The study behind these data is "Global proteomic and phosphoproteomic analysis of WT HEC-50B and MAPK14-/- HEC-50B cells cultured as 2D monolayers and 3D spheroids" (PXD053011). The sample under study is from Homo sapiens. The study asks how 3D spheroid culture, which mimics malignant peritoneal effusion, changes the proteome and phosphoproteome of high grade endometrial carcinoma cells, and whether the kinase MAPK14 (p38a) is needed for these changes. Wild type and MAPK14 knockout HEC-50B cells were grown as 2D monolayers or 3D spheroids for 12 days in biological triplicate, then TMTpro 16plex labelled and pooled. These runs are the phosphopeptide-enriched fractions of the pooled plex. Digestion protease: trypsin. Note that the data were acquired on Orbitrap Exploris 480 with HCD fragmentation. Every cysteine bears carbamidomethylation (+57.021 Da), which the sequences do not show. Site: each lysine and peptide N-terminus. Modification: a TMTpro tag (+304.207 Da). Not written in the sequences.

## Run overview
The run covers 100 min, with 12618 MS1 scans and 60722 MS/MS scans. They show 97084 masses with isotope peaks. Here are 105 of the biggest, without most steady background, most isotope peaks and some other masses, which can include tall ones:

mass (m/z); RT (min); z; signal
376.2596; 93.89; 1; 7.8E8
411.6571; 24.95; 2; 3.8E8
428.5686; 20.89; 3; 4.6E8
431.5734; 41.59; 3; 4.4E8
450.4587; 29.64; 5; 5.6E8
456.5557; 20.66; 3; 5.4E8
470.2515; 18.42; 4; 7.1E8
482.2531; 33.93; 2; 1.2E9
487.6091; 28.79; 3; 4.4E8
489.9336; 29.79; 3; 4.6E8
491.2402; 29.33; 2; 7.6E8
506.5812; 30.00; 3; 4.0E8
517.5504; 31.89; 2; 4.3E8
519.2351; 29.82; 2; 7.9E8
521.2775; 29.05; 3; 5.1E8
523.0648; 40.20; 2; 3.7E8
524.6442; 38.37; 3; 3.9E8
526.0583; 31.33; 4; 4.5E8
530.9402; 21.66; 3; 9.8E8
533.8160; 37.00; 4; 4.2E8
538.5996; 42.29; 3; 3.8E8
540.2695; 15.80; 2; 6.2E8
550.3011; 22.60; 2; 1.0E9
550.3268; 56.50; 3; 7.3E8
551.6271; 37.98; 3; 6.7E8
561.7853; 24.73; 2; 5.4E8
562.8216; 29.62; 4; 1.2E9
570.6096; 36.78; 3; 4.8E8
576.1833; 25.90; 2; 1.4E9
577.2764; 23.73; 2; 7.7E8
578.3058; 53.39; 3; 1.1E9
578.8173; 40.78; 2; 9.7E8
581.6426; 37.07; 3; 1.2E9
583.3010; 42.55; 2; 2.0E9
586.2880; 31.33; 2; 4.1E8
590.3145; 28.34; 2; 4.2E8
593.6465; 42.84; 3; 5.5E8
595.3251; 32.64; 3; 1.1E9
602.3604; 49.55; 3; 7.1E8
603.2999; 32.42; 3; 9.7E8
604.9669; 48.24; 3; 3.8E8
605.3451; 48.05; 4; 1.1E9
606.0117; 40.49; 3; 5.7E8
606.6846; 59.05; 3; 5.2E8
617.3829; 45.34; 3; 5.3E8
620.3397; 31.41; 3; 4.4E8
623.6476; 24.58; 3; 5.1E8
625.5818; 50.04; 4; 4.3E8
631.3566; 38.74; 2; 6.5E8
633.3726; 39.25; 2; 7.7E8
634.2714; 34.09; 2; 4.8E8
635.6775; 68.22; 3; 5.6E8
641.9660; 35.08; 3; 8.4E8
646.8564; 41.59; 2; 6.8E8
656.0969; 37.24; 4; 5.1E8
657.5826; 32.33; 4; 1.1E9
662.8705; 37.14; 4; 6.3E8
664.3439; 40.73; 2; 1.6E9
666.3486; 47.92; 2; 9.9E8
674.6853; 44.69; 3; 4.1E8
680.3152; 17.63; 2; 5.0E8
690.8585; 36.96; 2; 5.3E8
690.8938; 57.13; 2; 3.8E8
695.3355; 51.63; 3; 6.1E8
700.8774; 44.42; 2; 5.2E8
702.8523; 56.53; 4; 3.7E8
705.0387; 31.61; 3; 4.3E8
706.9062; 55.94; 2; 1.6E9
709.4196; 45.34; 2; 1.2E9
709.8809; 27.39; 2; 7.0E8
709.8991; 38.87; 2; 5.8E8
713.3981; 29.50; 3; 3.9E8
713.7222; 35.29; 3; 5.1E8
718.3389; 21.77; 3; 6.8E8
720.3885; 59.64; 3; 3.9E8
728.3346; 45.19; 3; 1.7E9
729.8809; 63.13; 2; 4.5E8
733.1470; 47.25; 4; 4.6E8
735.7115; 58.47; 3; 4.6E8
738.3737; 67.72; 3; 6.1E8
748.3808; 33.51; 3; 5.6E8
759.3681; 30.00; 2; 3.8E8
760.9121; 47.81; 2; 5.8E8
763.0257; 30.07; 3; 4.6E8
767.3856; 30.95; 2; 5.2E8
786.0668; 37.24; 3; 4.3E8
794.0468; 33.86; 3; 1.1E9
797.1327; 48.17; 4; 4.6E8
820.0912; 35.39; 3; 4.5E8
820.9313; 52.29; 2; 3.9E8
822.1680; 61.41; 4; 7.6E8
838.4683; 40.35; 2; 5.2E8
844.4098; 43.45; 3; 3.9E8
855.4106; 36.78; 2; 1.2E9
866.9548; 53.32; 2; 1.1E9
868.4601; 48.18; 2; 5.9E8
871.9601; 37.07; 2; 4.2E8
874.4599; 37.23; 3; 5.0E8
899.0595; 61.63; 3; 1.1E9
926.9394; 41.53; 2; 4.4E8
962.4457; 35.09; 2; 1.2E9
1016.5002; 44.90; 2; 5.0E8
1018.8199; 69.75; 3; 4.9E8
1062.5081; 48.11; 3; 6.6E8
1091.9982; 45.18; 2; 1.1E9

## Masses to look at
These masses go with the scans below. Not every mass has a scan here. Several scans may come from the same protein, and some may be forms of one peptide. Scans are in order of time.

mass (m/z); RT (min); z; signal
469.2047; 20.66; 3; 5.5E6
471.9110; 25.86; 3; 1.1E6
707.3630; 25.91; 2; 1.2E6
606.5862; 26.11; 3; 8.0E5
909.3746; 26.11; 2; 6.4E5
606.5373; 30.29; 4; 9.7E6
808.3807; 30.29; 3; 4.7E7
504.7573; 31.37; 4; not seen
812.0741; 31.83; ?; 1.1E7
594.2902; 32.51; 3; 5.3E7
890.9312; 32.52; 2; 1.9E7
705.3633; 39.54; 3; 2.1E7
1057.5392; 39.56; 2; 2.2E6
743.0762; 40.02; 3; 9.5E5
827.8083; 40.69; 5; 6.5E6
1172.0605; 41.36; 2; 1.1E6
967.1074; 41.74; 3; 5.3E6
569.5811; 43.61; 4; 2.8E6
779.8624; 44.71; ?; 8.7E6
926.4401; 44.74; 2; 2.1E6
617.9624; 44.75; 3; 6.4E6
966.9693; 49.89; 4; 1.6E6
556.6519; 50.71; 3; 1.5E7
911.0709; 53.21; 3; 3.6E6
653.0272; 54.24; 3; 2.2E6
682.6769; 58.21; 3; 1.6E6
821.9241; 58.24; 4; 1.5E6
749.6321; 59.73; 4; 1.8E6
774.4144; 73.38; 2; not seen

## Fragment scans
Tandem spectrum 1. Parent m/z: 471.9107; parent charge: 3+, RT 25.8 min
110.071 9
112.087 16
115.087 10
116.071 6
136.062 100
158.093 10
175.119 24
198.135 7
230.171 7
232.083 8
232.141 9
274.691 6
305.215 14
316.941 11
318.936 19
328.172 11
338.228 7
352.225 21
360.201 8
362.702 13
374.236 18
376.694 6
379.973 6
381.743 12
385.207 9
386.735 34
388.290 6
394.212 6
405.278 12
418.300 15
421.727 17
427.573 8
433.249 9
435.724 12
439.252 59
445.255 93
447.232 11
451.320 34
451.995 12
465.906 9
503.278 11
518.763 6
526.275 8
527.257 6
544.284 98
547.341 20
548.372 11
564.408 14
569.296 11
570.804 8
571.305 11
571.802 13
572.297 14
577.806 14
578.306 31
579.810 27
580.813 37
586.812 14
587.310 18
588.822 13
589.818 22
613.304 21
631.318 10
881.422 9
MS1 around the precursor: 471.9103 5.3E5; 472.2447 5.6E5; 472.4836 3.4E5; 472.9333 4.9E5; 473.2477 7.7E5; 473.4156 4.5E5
Labelled peaks: y1 = 175.119, y2 = 232.141, y3 = 360.201, y4 = 447.232, y5 = 544.284, b1 = 418.300, b2 = 547.341, b3²⁺ = 352.225, b4²⁺ = 435.724, y1-NH3 = 158.093, y5-H2O = 526.275, y5-NH3 = 527.257, y6-H3PO4 = 613.304, y7-H3PO4²⁺ = 385.207, b4-H3PO4²⁺ = 386.735, b6-H2O²⁺ = 518.763, prec-H3PO4³⁺ = 439.252, prec-H2O³⁺ = 465.906, immonium R-NH3 = 112.087, cleaved tag = 305.215
Likeliest peptide: LERS(+79.97)PSQGR - 0.99

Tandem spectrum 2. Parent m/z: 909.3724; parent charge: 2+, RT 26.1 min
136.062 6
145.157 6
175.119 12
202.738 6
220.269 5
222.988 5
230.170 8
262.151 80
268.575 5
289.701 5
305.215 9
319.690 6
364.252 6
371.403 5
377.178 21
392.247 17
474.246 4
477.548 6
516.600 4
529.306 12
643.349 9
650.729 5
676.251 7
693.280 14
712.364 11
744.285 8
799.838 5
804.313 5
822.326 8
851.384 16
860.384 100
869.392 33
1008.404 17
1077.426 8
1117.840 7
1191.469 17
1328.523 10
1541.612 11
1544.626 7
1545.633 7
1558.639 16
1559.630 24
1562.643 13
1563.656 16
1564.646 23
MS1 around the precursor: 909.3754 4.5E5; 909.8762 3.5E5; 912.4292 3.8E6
Labelled peaks: y1 = 175.119, y2 = 262.151, y3 = 377.178, y6 = 693.280, y7 = 822.326, y8 = 1008.404, b1 = 392.247, b2 = 529.306, b3 = 643.349, y6-NH3 = 676.251, y7-H2O = 804.313, y9-H3PO4 = 1077.426, y10-H3PO4 = 1191.469, y11-H3PO4 = 1328.523, b4-H3PO4 = 712.364, a1 = 364.252, prec-H3PO4²⁺ = 860.384, cleaved tag = 305.215
Likeliest peptide: SHNS(+79.97)WENSDDSR - 0.99

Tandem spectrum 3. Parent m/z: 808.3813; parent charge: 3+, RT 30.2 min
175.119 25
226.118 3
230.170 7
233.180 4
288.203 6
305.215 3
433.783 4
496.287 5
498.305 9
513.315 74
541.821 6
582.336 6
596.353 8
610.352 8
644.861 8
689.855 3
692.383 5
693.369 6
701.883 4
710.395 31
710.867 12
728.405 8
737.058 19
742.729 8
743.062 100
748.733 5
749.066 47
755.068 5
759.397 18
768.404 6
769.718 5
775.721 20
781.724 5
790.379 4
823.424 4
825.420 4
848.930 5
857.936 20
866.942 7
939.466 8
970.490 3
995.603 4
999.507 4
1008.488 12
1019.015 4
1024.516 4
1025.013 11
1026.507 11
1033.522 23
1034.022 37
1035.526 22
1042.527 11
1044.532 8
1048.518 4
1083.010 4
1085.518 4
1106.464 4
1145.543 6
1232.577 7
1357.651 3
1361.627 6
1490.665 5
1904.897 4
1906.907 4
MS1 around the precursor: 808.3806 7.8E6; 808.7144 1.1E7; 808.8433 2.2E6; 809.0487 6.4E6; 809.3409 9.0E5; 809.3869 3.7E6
Labelled peaks: y1 = 175.119, y2 = 288.203, y4 = 513.315, b2²⁺ = 433.783, b3 = 995.603, b3²⁺ = 498.305, b4²⁺ = 541.821, b5²⁺ = 610.352, y4-NH3 = 496.287, y5-H3PO4 = 582.336, y6-H3PO4 = 710.395, y7-H3PO4 = 825.420, y8-H3PO4 = 939.466, y9-H3PO4 = 1106.464, b6-H3PO4²⁺ = 644.861, b7-H3PO4²⁺ = 701.883, b8-H3PO4²⁺ = 759.397, b9-H3PO4²⁺ = 823.424, prec-H3PO4³⁺ = 775.721, cleaved tag = 305.215
Likeliest peptide: KEESHS(+79.97)NDQS(+79.97)PQIR - 0.99

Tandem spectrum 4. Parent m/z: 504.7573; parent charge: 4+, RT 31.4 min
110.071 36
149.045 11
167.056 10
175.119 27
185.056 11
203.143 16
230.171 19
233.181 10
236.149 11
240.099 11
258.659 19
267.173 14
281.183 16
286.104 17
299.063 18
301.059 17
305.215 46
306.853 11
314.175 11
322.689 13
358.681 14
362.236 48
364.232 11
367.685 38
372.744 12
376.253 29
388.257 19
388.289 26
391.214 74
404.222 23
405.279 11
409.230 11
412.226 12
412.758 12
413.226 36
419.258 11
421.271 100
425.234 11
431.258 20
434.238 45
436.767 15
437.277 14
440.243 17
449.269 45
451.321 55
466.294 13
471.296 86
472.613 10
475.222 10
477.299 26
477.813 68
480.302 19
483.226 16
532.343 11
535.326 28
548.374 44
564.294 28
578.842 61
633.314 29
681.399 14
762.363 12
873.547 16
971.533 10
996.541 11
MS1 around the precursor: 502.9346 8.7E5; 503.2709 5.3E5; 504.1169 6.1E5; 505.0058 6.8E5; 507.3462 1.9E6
Labelled peaks: y1 = 451.321, y2³⁺ = 203.143, y3²⁺ = 372.744, y4²⁺ = 421.271, y4³⁺ = 281.183, y5²⁺ = 477.813, y6²⁺ = 535.326, y7²⁺ = 578.842, b1 = 362.236, b2 = 449.269, b3 = 564.294, y3-NH3²⁺ = 364.232, y4-NH3²⁺ = 412.758, b2-H2O = 431.258, b4-H3PO4 = 633.314, b5-H3PO4 = 762.363, immonium H = 110.071, cleaved tag = 305.215
Likeliest peptide: GSDS(+79.97)ESDLPHRK - 0.98

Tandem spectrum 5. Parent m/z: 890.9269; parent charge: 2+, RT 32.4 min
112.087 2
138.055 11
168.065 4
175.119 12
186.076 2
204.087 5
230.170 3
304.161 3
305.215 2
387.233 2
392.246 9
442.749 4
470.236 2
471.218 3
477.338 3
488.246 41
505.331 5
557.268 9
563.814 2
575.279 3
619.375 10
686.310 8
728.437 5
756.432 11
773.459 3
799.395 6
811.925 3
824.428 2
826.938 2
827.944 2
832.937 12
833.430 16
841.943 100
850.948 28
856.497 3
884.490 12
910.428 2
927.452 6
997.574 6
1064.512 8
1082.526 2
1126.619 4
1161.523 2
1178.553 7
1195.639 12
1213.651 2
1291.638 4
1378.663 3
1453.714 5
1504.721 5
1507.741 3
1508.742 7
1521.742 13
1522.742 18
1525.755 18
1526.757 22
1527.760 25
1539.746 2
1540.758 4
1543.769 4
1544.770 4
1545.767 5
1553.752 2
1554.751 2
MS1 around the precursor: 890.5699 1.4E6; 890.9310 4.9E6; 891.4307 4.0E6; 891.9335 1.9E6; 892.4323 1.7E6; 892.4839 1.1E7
Labelled peaks: y1 = 175.119, y2 = 304.161, y4 = 488.246, b1 = 392.246, b2 = 505.331, b3 = 619.375, b4 = 756.432, b5 = 884.490, b6 = 997.574, b7 = 1126.619, b7²⁺ = 563.814, y4-H2O = 470.236, y4-NH3 = 471.218, y5-H3PO4 = 557.268, y6-H3PO4 = 686.310, y7-H3PO4 = 799.395, y8-H3PO4 = 927.452, y9-H3PO4 = 1064.512, y10-H3PO4 = 1178.553, y11-H3PO4 = 1291.638, b8-H3PO4 = 1195.639, a2 = 477.338, a4 = 728.437, a5 = 856.497, prec-H3PO4²⁺ = 841.943, immonium R-NH3 = 112.087, cleaved tag = 305.215
Likeliest peptide: SINHQIES(+79.97)PSER - 0.90

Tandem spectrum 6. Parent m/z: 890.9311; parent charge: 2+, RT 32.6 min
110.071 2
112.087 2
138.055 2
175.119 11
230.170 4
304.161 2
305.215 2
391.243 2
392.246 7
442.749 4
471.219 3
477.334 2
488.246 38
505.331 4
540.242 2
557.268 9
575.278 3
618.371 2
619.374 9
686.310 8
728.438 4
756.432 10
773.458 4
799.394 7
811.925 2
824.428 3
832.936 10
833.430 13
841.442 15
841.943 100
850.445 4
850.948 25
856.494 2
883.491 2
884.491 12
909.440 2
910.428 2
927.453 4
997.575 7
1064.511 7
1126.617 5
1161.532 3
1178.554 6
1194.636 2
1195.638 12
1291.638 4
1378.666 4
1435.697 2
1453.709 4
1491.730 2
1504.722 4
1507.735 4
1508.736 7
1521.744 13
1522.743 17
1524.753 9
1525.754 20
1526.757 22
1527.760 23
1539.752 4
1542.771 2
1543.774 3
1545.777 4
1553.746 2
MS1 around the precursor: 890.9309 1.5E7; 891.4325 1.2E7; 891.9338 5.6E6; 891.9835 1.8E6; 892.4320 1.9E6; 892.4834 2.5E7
Same precursor as scan 5 and at about the same time. Shared peaks include that scan's b3, b4, b5, b6, b7, y1, y2 and y4.
Labelled peaks: y1 = 175.119, y2 = 304.161, y4 = 488.246, b1 = 392.246, b2 = 505.331, b3 = 619.374, b4 = 756.432, b5 = 884.491, b6 = 997.575, b7 = 1126.617, y4-NH3 = 471.219, y5-H3PO4 = 557.268, y6-H3PO4 = 686.310, y7-H3PO4 = 799.394, y8-H3PO4 = 927.453, y9-H3PO4 = 1064.511, y10-H3PO4 = 1178.554, y11-H3PO4 = 1291.638, b8-H3PO4 = 1195.638, a2 = 477.334, a4 = 728.438, a5 = 856.494, prec-H3PO4²⁺ = 841.943, immonium H = 110.071, immonium R-NH3 = 112.087, cleaved tag = 305.215
Likeliest peptide: SINHQIES(+79.97)PSER - 0.99

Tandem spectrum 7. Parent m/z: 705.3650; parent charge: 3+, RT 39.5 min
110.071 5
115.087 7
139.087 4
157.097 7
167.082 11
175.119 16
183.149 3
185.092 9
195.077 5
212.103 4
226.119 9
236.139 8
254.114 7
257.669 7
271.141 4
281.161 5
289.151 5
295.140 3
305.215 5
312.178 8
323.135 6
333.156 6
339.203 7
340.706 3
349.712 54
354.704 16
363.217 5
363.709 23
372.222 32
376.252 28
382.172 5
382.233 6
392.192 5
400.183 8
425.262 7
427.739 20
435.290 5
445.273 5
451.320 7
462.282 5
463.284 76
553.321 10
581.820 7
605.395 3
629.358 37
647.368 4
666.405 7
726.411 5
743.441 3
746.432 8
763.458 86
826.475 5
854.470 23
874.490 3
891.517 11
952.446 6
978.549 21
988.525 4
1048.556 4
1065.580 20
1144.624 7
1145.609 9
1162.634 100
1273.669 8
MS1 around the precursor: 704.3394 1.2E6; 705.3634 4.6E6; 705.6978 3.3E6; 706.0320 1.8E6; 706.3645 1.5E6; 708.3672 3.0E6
Labelled peaks: y1 = 175.119, y2 = 312.178, y3 = 425.262, y4 = 553.321, y5 = 666.405, y6 = 763.458, y6²⁺ = 382.233, y7 = 891.517, y8 = 978.549, y9 = 1065.580, y10 = 1162.634, y10²⁺ = 581.820, b1 = 376.252, b2 = 463.284, b6 = 952.446, y6-NH3 = 746.432, y7-NH3 = 874.490, y9-NH3 = 1048.556, y10-H2O = 1144.624, y10-NH3 = 1145.609, y11-NH3 = 1273.669, b2-H2O = 445.273, b4-H3PO4 = 629.358, b5-H3PO4 = 726.411, b6-H3PO4 = 854.470, a2 = 435.290, internal SP-CO = 157.097, internal SP-H2O = 167.082, internal SP = 185.092, internal PQ = 226.119, internal QPL = 339.203, internal QPSS = 400.183, immonium H = 110.071, cleaved tag = 305.215
Likeliest peptide: ASPS(+79.97)PQPSSQPLQIHR - 0.99

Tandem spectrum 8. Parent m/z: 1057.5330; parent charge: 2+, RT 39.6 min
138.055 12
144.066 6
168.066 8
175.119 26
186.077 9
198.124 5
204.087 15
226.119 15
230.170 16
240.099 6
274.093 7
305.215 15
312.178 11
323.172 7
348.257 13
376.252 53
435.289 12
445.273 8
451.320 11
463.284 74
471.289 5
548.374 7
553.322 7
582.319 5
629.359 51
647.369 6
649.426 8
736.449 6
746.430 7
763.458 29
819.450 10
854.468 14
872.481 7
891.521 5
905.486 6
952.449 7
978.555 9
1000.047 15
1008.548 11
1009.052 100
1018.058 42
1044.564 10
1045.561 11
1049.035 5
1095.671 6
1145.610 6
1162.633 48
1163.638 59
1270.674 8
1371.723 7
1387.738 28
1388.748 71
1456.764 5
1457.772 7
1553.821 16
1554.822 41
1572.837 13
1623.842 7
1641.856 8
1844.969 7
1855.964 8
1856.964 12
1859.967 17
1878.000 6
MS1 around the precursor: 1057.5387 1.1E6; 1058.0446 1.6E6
The same neutral mass as scan 7, in a different charge state and at about the same time. The peaks in common include scan 7's b6, y1, y2, y4, y6, y7, y8 and y10.
Labelled peaks: y1 = 175.119, y2 = 312.178, y4 = 553.322, y6 = 763.458, y7 = 891.521, y8 = 978.555, y10 = 1162.633, y12 = 1387.738, b1 = 376.252, b2 = 463.284, b6 = 952.449, y6-NH3 = 746.430, y10-NH3 = 1145.610, y13-H3PO4 = 1456.764, y14-H3PO4 = 1553.821, b2-H2O = 445.273, b4-H3PO4 = 629.359, b6-H3PO4 = 854.468, a1 = 348.257, a2 = 435.289, prec-H3PO4²⁺ = 1008.548, prec-NH3²⁺ = 1049.035, internal PQ-CO = 198.124, internal PQ = 226.119, internal PQP = 323.172, cleaved tag = 305.215, y10 M+1 = 1163.638, y13-H3PO4 M+1 = 1457.772
Likeliest peptide: ASPS(+79.97)PQPSSQPLQIHR - 0.90

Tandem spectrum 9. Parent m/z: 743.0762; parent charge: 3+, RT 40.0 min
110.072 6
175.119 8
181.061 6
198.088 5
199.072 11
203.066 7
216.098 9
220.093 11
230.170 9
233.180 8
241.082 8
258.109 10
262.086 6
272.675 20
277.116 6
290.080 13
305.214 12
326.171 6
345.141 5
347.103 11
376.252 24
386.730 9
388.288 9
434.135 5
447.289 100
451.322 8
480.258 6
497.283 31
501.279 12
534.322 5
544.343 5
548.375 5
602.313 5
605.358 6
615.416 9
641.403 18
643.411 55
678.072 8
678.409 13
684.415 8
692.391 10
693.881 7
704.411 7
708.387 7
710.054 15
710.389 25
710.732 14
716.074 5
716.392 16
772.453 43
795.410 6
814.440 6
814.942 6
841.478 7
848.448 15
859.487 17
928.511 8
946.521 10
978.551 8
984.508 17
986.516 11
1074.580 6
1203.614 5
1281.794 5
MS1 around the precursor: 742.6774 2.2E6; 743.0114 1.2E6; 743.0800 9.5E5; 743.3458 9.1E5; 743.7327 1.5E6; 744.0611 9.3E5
Labelled peaks: y1 = 175.119, y5 = 497.283, y10 = 1281.794, y10²⁺ = 641.403, b2 = 534.322, b3 = 605.358, b4 = 692.391, y5-NH3 = 480.258, y11-NH3²⁺ = 716.392, b6-H3PO4 = 848.448, cleaved tag = 305.214
Likeliest peptide: TQASSS(+79.97)PAALKPPAGR - 0.70; alternatively TQASS(+79.97)SPAALKPPAGR - 0.20

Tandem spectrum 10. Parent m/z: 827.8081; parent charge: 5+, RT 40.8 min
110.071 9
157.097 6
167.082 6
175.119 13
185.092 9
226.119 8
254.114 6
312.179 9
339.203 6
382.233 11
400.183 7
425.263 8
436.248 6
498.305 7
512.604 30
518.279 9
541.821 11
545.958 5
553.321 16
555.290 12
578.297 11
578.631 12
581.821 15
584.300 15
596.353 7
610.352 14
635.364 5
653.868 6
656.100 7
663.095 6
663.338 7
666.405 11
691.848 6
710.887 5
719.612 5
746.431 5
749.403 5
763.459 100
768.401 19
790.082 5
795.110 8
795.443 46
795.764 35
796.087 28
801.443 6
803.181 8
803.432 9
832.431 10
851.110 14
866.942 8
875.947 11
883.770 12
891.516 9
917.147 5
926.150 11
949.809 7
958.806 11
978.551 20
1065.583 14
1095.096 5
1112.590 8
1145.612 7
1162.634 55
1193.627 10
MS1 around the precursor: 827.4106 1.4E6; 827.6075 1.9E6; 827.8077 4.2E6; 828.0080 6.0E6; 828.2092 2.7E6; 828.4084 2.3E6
Labelled peaks: y1 = 175.119, y2 = 312.179, y3 = 425.263, y4 = 553.321, y5 = 666.405, y6 = 763.459, y6²⁺ = 382.233, y7 = 891.516, y8 = 978.551, y9 = 1065.583, y10 = 1162.634, y10²⁺ = 581.821, b3²⁺ = 498.305, b4²⁺ = 541.821, b5²⁺ = 610.352, b6²⁺ = 653.868, b6³⁺ = 436.248, b7²⁺ = 710.887, b8²⁺ = 768.401, b8³⁺ = 512.604, b9²⁺ = 832.431, b9³⁺ = 555.290, y6-NH3 = 746.431, y10-NH3 = 1145.612, b10-H3PO4²⁺ = 866.942, internal PS-CO = 157.097, internal PS-H2O = 167.082, internal PS = 185.092, internal PQ = 226.119, internal PQI = 339.203, internal QPSS = 400.183, immonium H = 110.071
Likeliest peptide: KEESHSNDQS(+79.97)PQIRAS(+79.97)PSPQPSSQPLQIHR isolated at M+1 - 0.40; alternatively KEESHSNDQS(+79.97)PQIRASPS(+79.97)PQPSSQPLQIHR isolated at M+1 - 0.35; alternatively KEESHSNDQSPQIRAS(+79.97)PS(+79.97)PQPSSQPLQIHR isolated at M+1 - 0.25

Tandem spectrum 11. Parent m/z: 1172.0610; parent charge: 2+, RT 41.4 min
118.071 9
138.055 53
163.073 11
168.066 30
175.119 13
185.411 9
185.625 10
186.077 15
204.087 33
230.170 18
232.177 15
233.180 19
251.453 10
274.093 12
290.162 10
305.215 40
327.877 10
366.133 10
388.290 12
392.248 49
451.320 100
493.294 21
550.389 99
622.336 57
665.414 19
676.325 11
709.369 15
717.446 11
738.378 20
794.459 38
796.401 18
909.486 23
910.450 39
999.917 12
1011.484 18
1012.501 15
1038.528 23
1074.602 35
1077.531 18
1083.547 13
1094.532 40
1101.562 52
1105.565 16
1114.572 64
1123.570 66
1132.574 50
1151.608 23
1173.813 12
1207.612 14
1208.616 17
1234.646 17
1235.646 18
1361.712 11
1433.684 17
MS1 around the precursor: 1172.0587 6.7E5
Labelled peaks: y1 = 451.320, y2 = 550.389, y3 = 665.414, y4 = 794.459, y5 = 909.486, y6 = 1038.528, y7 = 1151.608, y9 = 1433.684, b1 = 392.248, b2 = 493.294, b3 = 622.336, b4 = 709.369, b5 = 796.401, b6 = 910.450, b7 = 1011.484, y8-H3PO4 = 1234.646, b8-H3PO4 = 1094.532, b9-H3PO4 = 1207.612, cleaved tag = 305.215, b9-H3PO4 M+1 = 1208.616, y8-H3PO4 M+1 = 1235.646
Likeliest peptide: STESSNTT(+79.97)IEDEDVK - 0.98

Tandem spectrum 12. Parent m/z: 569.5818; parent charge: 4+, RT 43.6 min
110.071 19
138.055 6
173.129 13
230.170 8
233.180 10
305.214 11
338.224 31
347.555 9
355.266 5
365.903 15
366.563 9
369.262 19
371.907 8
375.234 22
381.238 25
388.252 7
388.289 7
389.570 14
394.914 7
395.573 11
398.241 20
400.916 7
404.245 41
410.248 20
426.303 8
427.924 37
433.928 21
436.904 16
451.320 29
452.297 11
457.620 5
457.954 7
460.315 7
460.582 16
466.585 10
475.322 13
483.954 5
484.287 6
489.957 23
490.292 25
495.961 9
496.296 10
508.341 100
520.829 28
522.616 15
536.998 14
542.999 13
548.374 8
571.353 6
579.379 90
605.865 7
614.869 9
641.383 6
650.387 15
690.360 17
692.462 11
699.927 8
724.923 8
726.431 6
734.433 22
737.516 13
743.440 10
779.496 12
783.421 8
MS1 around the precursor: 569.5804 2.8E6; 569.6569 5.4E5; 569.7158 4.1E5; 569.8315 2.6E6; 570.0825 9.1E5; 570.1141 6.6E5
Labelled peaks: y1 = 451.320, y2 = 508.341, y3 = 579.379, y4 = 692.462, y5 = 779.496, b1 = 737.516, b1²⁺ = 369.262, b7³⁺ = 466.585, y4-NH3²⁺ = 338.224, b3-H3PO4²⁺ = 452.297, b4-H3PO4²⁺ = 520.829, b5-H3PO4²⁺ = 571.353, b6-H3PO4²⁺ = 614.869, b7-H3PO4²⁺ = 650.387, b8-H3PO4²⁺ = 699.927, b9-H3PO4²⁺ = 743.440, b9-H2O²⁺ = 783.421, immonium H = 110.071, cleaved tag = 305.214
Likeliest peptide: KPS(+79.97)HTSAVSIAGK - 0.98

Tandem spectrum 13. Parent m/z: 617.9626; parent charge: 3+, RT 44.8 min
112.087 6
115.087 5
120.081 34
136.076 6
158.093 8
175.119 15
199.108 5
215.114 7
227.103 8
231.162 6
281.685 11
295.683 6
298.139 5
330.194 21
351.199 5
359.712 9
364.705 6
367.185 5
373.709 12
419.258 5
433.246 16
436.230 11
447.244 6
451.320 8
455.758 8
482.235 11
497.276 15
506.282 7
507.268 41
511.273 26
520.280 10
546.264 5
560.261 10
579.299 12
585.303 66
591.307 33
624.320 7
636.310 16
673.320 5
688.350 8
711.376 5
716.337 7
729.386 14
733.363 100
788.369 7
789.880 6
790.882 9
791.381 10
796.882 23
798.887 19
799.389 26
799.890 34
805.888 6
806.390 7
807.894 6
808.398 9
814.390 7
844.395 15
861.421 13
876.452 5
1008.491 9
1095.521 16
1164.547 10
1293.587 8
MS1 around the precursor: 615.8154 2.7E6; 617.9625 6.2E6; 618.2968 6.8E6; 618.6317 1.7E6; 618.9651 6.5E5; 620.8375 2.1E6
Labelled peaks: y1 = 175.119, y4 = 436.230, y5 = 507.268, y6 = 636.310, y7 = 733.363, y7²⁺ = 367.185, y8 = 861.421, y9 = 1008.491, y10 = 1095.521, b1²⁺ = 231.162, b2²⁺ = 295.683, b4 = 844.395, b6²⁺ = 560.261, y1-NH3 = 158.093, y2-NH3 = 215.114, y7-NH3 = 716.337, y11-H3PO4 = 1164.547, y12-H3PO4 = 1293.587, b3-H3PO4²⁺ = 330.194, b4-H3PO4²⁺ = 373.709, b5-H3PO4²⁺ = 447.244, b6-H3PO4²⁺ = 511.273, b8-H3PO4²⁺ = 624.320, b10-H3PO4²⁺ = 688.350, prec-H3PO4³⁺ = 585.303, internal PE-CO = 199.108, internal PE = 227.103, internal PEA = 298.139, immonium R-NH3 = 112.087, immonium F = 120.081
Likeliest peptide: RES(+79.97)SFQPEAGFGR - 0.98

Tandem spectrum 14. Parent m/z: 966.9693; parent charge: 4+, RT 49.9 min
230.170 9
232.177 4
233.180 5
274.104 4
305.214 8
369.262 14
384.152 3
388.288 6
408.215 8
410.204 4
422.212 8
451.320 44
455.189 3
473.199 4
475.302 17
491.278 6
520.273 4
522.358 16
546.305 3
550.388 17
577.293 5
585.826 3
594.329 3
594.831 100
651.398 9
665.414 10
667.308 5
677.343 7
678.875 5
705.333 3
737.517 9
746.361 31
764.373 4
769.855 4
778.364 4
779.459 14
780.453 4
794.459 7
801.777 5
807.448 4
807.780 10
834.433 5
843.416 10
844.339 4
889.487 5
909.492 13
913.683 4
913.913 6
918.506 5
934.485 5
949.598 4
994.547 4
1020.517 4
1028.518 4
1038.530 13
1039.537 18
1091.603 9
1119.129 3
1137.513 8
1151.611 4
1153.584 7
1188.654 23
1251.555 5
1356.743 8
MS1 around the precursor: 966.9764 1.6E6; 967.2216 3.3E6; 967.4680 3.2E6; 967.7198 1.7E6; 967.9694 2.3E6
Labelled peaks: y1 = 451.320, y2 = 550.388, y3 = 665.414, y4 = 794.459, y5 = 909.492, y6 = 1038.530, y7 = 1151.611, b1 = 737.517, b1²⁺ = 369.262, b3 = 949.598, b3²⁺ = 475.302, y6-H2O = 1020.517, cleaved tag = 305.214
Likeliest peptide: KPDGVKES(+79.97)TES(+79.97)S(+79.97)NTTIEDEDVK - 0.15; alternatively KPDGVKES(+79.97)T(+79.97)ES(+79.97)SNTTIEDEDVK - 0.10; alternatively KPDGVKES(+79.97)T(+79.97)ESS(+79.97)NTTIEDEDVK - 0.05; alternatively KPDGVKEST(+79.97)ES(+79.97)S(+79.97)NTTIEDEDVK - 0.05

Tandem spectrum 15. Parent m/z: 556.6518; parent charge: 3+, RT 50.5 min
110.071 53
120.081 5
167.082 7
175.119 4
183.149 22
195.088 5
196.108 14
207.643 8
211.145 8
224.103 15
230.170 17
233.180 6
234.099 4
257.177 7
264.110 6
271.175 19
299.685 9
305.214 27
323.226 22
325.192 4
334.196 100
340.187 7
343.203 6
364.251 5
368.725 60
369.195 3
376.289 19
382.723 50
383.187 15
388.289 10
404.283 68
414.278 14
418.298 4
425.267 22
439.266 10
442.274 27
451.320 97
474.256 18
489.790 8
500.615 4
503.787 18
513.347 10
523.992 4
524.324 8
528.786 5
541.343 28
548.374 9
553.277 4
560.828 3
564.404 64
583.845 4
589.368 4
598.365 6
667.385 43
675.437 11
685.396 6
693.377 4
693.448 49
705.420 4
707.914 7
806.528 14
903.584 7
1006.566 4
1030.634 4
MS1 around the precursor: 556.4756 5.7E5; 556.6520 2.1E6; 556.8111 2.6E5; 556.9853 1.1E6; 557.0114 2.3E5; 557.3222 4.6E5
Labelled peaks: y1 = 451.320, y2 = 564.404, y3 = 693.448, y4 = 806.528, y5 = 903.584, b1 = 404.283, b2 = 541.343, b2²⁺ = 271.175, b3 = 598.365, b3²⁺ = 299.685, b4²⁺ = 383.187, y3-H2O = 675.437, y8-H3PO4²⁺ = 583.845, b4-H3PO4 = 667.385, b4-H3PO4²⁺ = 334.196, b5-H3PO4²⁺ = 382.723, b6-H3PO4²⁺ = 439.266, b7-H3PO4 = 1006.566, b7-H3PO4²⁺ = 503.787, a1 = 376.289, a2 = 513.347, prec-H3PO4³⁺ = 523.992, internal PL-CO = 183.149, internal HG = 195.088, internal PL = 211.145, internal PLE = 340.187, immonium H = 110.071, cleaved tag = 305.214
Likeliest peptide: VHGS(+79.97)PLELK - 0.99

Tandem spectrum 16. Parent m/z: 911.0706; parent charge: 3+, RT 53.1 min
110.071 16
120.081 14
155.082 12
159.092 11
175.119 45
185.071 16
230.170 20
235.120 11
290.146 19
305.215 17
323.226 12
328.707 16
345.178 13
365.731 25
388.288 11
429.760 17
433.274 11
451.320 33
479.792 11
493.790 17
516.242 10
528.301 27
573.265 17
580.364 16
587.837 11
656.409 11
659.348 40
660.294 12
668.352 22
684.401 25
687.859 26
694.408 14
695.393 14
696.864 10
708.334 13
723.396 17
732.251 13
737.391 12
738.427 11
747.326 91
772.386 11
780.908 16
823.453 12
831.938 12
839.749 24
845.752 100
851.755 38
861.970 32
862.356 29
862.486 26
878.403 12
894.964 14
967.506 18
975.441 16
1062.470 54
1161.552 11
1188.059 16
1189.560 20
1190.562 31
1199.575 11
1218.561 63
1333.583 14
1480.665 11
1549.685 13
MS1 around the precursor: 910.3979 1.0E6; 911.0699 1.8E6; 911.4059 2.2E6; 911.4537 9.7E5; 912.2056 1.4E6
Labelled peaks: y1 = 175.119, y2 = 290.146, y4 = 516.242, y5 = 573.265, y6 = 660.294, y7 = 747.326, y8 = 862.356, y9 = 975.441, y10 = 1062.470, y11 = 1161.552, y12 = 1218.561, y13 = 1333.583, y14 = 1480.665, y15-H3PO4 = 1549.685, b4-H3PO4²⁺ = 365.731, b5-H3PO4²⁺ = 429.760, b6-H3PO4²⁺ = 493.790, b9-H3PO4²⁺ = 708.334, prec-H3PO4³⁺ = 878.403, immonium F = 120.081, cleaved tag = 305.215
Likeliest peptide: RTVS(+79.97)QQS(+79.97)FDGVSLDSSGPEDR - 0.80; alternatively RT(+79.97)VSQQS(+79.97)FDGVSLDSSGPEDR - 0.15

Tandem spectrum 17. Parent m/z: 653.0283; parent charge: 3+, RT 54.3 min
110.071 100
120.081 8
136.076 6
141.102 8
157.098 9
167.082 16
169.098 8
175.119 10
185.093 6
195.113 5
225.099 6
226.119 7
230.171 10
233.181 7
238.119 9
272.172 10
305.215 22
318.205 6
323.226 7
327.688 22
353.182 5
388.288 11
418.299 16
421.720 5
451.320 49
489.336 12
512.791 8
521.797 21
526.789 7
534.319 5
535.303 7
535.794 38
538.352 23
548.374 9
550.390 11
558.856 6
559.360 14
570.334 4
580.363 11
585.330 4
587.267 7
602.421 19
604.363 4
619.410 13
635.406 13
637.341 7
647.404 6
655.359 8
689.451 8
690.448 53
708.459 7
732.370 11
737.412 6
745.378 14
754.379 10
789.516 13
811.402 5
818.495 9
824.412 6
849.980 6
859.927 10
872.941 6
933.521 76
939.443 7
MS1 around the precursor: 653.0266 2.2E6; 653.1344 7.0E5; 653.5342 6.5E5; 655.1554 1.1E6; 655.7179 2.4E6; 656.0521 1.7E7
Labelled peaks: y1 = 451.320, y2 = 550.390, b1 = 418.299, b2 = 489.336, b3 = 602.421, b4 = 689.451, b5 = 818.495, b6 = 933.521, b7²⁺ = 535.794, b8²⁺ = 585.330, y3-H3PO4 = 619.410, y4-H3PO4 = 690.448, y5-H3PO4 = 789.516, b7-H2O²⁺ = 526.789, b10-H3PO4²⁺ = 655.359, immonium H = 110.071, cleaved tag = 305.215
Likeliest peptide: LAISEDHVAS(+79.97)VK - 0.99

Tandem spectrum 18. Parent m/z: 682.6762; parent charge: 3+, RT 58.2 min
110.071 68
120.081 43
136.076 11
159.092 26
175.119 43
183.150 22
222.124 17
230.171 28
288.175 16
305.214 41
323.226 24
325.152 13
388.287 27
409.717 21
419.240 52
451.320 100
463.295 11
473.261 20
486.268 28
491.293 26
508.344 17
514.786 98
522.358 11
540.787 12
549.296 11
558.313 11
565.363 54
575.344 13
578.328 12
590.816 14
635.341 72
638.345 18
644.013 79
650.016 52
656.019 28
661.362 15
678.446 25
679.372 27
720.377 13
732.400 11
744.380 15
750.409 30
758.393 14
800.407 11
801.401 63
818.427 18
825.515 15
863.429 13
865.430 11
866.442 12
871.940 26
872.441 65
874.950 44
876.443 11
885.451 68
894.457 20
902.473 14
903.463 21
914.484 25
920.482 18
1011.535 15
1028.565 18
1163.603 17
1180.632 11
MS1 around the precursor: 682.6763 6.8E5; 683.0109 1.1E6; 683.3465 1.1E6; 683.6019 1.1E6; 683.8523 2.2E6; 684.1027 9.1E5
Labelled peaks: y1 = 175.119, y3 = 419.240, y4 = 575.344, y4²⁺ = 288.175, y7 = 818.427, y7²⁺ = 409.717, y9 = 1028.565, y9²⁺ = 514.786, b1 = 491.293, b2 = 578.328, b3 = 679.372, b4 = 750.409, y4-NH3 = 558.313, y6-NH3 = 744.380, y7-NH3 = 801.401, y8-NH3 = 914.484, y9-NH3 = 1011.535, y10-H3PO4²⁺ = 549.296, y12-H3PO4²⁺ = 635.341, b3-H2O = 661.362, b4-H2O = 732.400, b6-H3PO4 = 920.482, a1 = 463.295, prec-H3PO4³⁺ = 650.016, immonium F = 120.081, immonium W = 159.092, cleaved tag = 305.214
Likeliest peptide: WSTATS(+79.97)PLGGERPFR - 0.98

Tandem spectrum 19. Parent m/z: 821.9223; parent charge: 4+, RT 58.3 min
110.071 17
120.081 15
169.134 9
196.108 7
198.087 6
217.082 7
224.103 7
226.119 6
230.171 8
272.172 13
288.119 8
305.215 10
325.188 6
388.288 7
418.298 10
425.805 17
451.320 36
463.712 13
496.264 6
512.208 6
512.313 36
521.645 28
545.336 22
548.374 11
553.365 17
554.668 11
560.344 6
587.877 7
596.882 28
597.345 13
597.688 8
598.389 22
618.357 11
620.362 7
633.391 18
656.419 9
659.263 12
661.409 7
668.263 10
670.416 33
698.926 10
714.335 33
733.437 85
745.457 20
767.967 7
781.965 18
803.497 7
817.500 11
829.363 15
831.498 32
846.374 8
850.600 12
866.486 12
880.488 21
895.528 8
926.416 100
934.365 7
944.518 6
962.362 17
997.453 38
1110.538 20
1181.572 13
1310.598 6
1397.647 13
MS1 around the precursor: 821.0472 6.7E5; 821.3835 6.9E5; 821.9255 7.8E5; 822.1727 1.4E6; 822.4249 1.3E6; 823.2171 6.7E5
Labelled peaks: y2 = 272.172, y4 = 496.264, y6 = 714.335, y7 = 829.363, y8 = 926.416, y8²⁺ = 463.712, y9 = 997.453, y10 = 1110.538, y11 = 1181.572, y13 = 1397.647, b1 = 418.298, b2 = 850.600, b2²⁺ = 425.805, b5²⁺ = 553.365, b6²⁺ = 596.882, b7²⁺ = 670.416, b8²⁺ = 698.926, b11²⁺ = 880.488, b12²⁺ = 944.518, b6-H2O²⁺ = 587.877, b7-H2O²⁺ = 661.409, b9-H3PO4²⁺ = 733.437, b10-H3PO4²⁺ = 781.965, b11-H3PO4²⁺ = 831.498, b12-H3PO4²⁺ = 895.528, internal SE = 217.082, internal SEA = 288.119, internal PVQ = 325.188, immonium H = 110.071, immonium F = 120.081, cleaved tag = 305.215
Likeliest peptide: LKPSASFGS(+79.97)PVQSEALAPDSMSHPR - 0.98

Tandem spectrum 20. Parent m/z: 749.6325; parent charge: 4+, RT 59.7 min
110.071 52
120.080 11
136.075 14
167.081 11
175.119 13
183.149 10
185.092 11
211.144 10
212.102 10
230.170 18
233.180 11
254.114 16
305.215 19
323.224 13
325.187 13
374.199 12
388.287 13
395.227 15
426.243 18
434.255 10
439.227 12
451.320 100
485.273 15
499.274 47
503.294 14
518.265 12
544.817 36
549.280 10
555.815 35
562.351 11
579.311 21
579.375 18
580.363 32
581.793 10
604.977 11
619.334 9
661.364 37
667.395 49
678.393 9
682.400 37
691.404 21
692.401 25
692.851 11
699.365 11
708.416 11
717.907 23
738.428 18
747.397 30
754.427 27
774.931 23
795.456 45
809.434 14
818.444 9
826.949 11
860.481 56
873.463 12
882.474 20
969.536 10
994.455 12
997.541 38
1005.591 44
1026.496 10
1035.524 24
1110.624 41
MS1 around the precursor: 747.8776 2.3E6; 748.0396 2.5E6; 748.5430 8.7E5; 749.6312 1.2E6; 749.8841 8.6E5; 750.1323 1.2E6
Labelled peaks: y1 = 451.320, y2 = 580.363, y3 = 667.395, y4 = 754.427, y5²⁺ = 426.243, b1 = 434.255, b3 = 619.334, b4 = 747.397, b5 = 860.481, b6 = 997.541, b6²⁺ = 499.274, b7 = 1110.624, b7²⁺ = 555.815, b9²⁺ = 661.364, b10²⁺ = 717.907, b11²⁺ = 774.931, b12²⁺ = 818.444, b13²⁺ = 882.474, y2-H2O = 562.351, y7-H3PO4 = 1035.524, y7-H3PO4²⁺ = 518.265, b12-H2O²⁺ = 809.434, b13-H2O²⁺ = 873.463, internal PS-H2O = 167.081, internal LP-CO = 183.149, internal PS = 185.092, internal LP = 211.144, internal PN = 212.102, internal LPN = 325.187, internal PNLN = 439.227, immonium H = 110.071, cleaved tag = 305.215
Likeliest peptide: EANQLHLPNLNSQVDS(+79.97)PSSEK - 0.99

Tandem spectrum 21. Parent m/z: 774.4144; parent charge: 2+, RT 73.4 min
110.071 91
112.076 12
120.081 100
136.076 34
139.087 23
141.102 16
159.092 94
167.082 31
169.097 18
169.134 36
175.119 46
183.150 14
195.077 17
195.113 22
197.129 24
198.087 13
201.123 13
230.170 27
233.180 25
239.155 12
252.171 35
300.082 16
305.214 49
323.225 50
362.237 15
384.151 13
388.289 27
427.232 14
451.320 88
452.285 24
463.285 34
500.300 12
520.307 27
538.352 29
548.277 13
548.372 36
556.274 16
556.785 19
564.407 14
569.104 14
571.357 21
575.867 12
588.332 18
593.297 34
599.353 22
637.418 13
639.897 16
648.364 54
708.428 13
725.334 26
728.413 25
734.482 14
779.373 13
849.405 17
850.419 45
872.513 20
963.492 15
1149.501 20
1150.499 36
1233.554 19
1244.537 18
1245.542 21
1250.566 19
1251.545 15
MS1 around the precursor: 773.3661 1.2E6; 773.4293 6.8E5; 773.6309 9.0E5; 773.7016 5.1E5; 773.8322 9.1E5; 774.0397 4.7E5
Labelled peaks: no ion series assigned
Likeliest peptide: no reliable match

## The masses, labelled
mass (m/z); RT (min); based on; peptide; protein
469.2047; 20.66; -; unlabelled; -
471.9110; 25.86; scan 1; LERS(+79.97)PSQGR; BLTP3A
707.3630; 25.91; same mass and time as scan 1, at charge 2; LERS(+79.97)PSQGR; BLTP3A
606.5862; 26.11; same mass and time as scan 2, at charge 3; SHNS(+79.97)WENSDDSR; EML4
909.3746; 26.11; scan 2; SHNS(+79.97)WENSDDSR; EML4
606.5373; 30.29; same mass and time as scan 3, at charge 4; KEESHS(+79.97)NDQS(+79.97)PQIR; EML4
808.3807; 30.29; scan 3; KEESHS(+79.97)NDQS(+79.97)PQIR; EML4
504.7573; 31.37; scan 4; GSDS(+79.97)ESDLPHRK; LIMCH1
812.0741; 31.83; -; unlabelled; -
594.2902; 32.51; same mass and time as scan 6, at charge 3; SINHQIES(+79.97)PSER; LIMCH1
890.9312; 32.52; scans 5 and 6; SINHQIES(+79.97)PSER; LIMCH1
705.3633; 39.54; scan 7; ASPS(+79.97)PQPSSQPLQIHR; EML4
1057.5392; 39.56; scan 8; ASPS(+79.97)PQPSSQPLQIHR; EML4
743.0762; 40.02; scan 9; TQASSS(+79.97)PAALKPPAGR (site uncertain); BLTP3A
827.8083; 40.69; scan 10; KEESHSNDQS(+79.97)PQIRAS(+79.97)PSPQPSSQPLQIHR isolated at M+1 (site uncertain); EML4
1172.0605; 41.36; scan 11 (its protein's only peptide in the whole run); STESSNTT(+79.97)IEDEDVK; CAMK2D (rests on one peptide)
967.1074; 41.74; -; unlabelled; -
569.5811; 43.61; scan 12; KPS(+79.97)HTSAVSIAGK; EML4
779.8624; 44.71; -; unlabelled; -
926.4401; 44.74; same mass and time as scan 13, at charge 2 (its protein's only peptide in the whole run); RES(+79.97)SFQPEAGFGR; HOXB4 (rests on one peptide)
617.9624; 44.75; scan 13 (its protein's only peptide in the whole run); RES(+79.97)SFQPEAGFGR; HOXB4 (rests on one peptide)
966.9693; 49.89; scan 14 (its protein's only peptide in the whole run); KPDGVKES(+79.97)TES(+79.97)S(+79.97)NTTIEDEDVK (only a guess); CAMK2D, if the peptide is right (rests on one peptide)
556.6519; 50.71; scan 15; VHGS(+79.97)PLELK; LIMCH1
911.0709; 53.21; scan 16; RTVS(+79.97)QQS(+79.97)FDGVSLDSSGPEDR (site uncertain); BLTP3A
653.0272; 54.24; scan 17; LAISEDHVAS(+79.97)VK; EML4
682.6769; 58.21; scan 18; WSTATS(+79.97)PLGGERPFR; LIMCH1
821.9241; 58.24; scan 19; LKPSASFGS(+79.97)PVQSEALAPDSMSHPR; BLTP3A
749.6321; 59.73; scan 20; EANQLHLPNLNSQVDS(+79.97)PSSEK; LIMCH1
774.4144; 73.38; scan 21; unlabelled; -

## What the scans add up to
- Scans 1, 9, 16 and 19: 4 peptides of Bridge-like lipid transfer protein family member 3A (BLTP3A, Q6BDS2). These scans cover residues 441-449, 750-774, 983-998 and 1100-1120 of its 1440 residues.
- Scans 2, 3, 7, 8, 10, 12 and 17: 6 peptides of Echinoderm microtubule-associated protein-like 4 (EML4, Q9HC35). These scans cover residues 52-63, 92-104, 129-158 and 181-192 of its 981 residues.
- Scans 4, 5, 6, 15, 18 and 20: 5 peptides of LIM and calponin homology domains-containing protein 1 (LIMCH1, Q9UPQ0). These scans cover residues 230-241, 298-312, 598-606, 735-755 and 966-977 of its 1083 residues.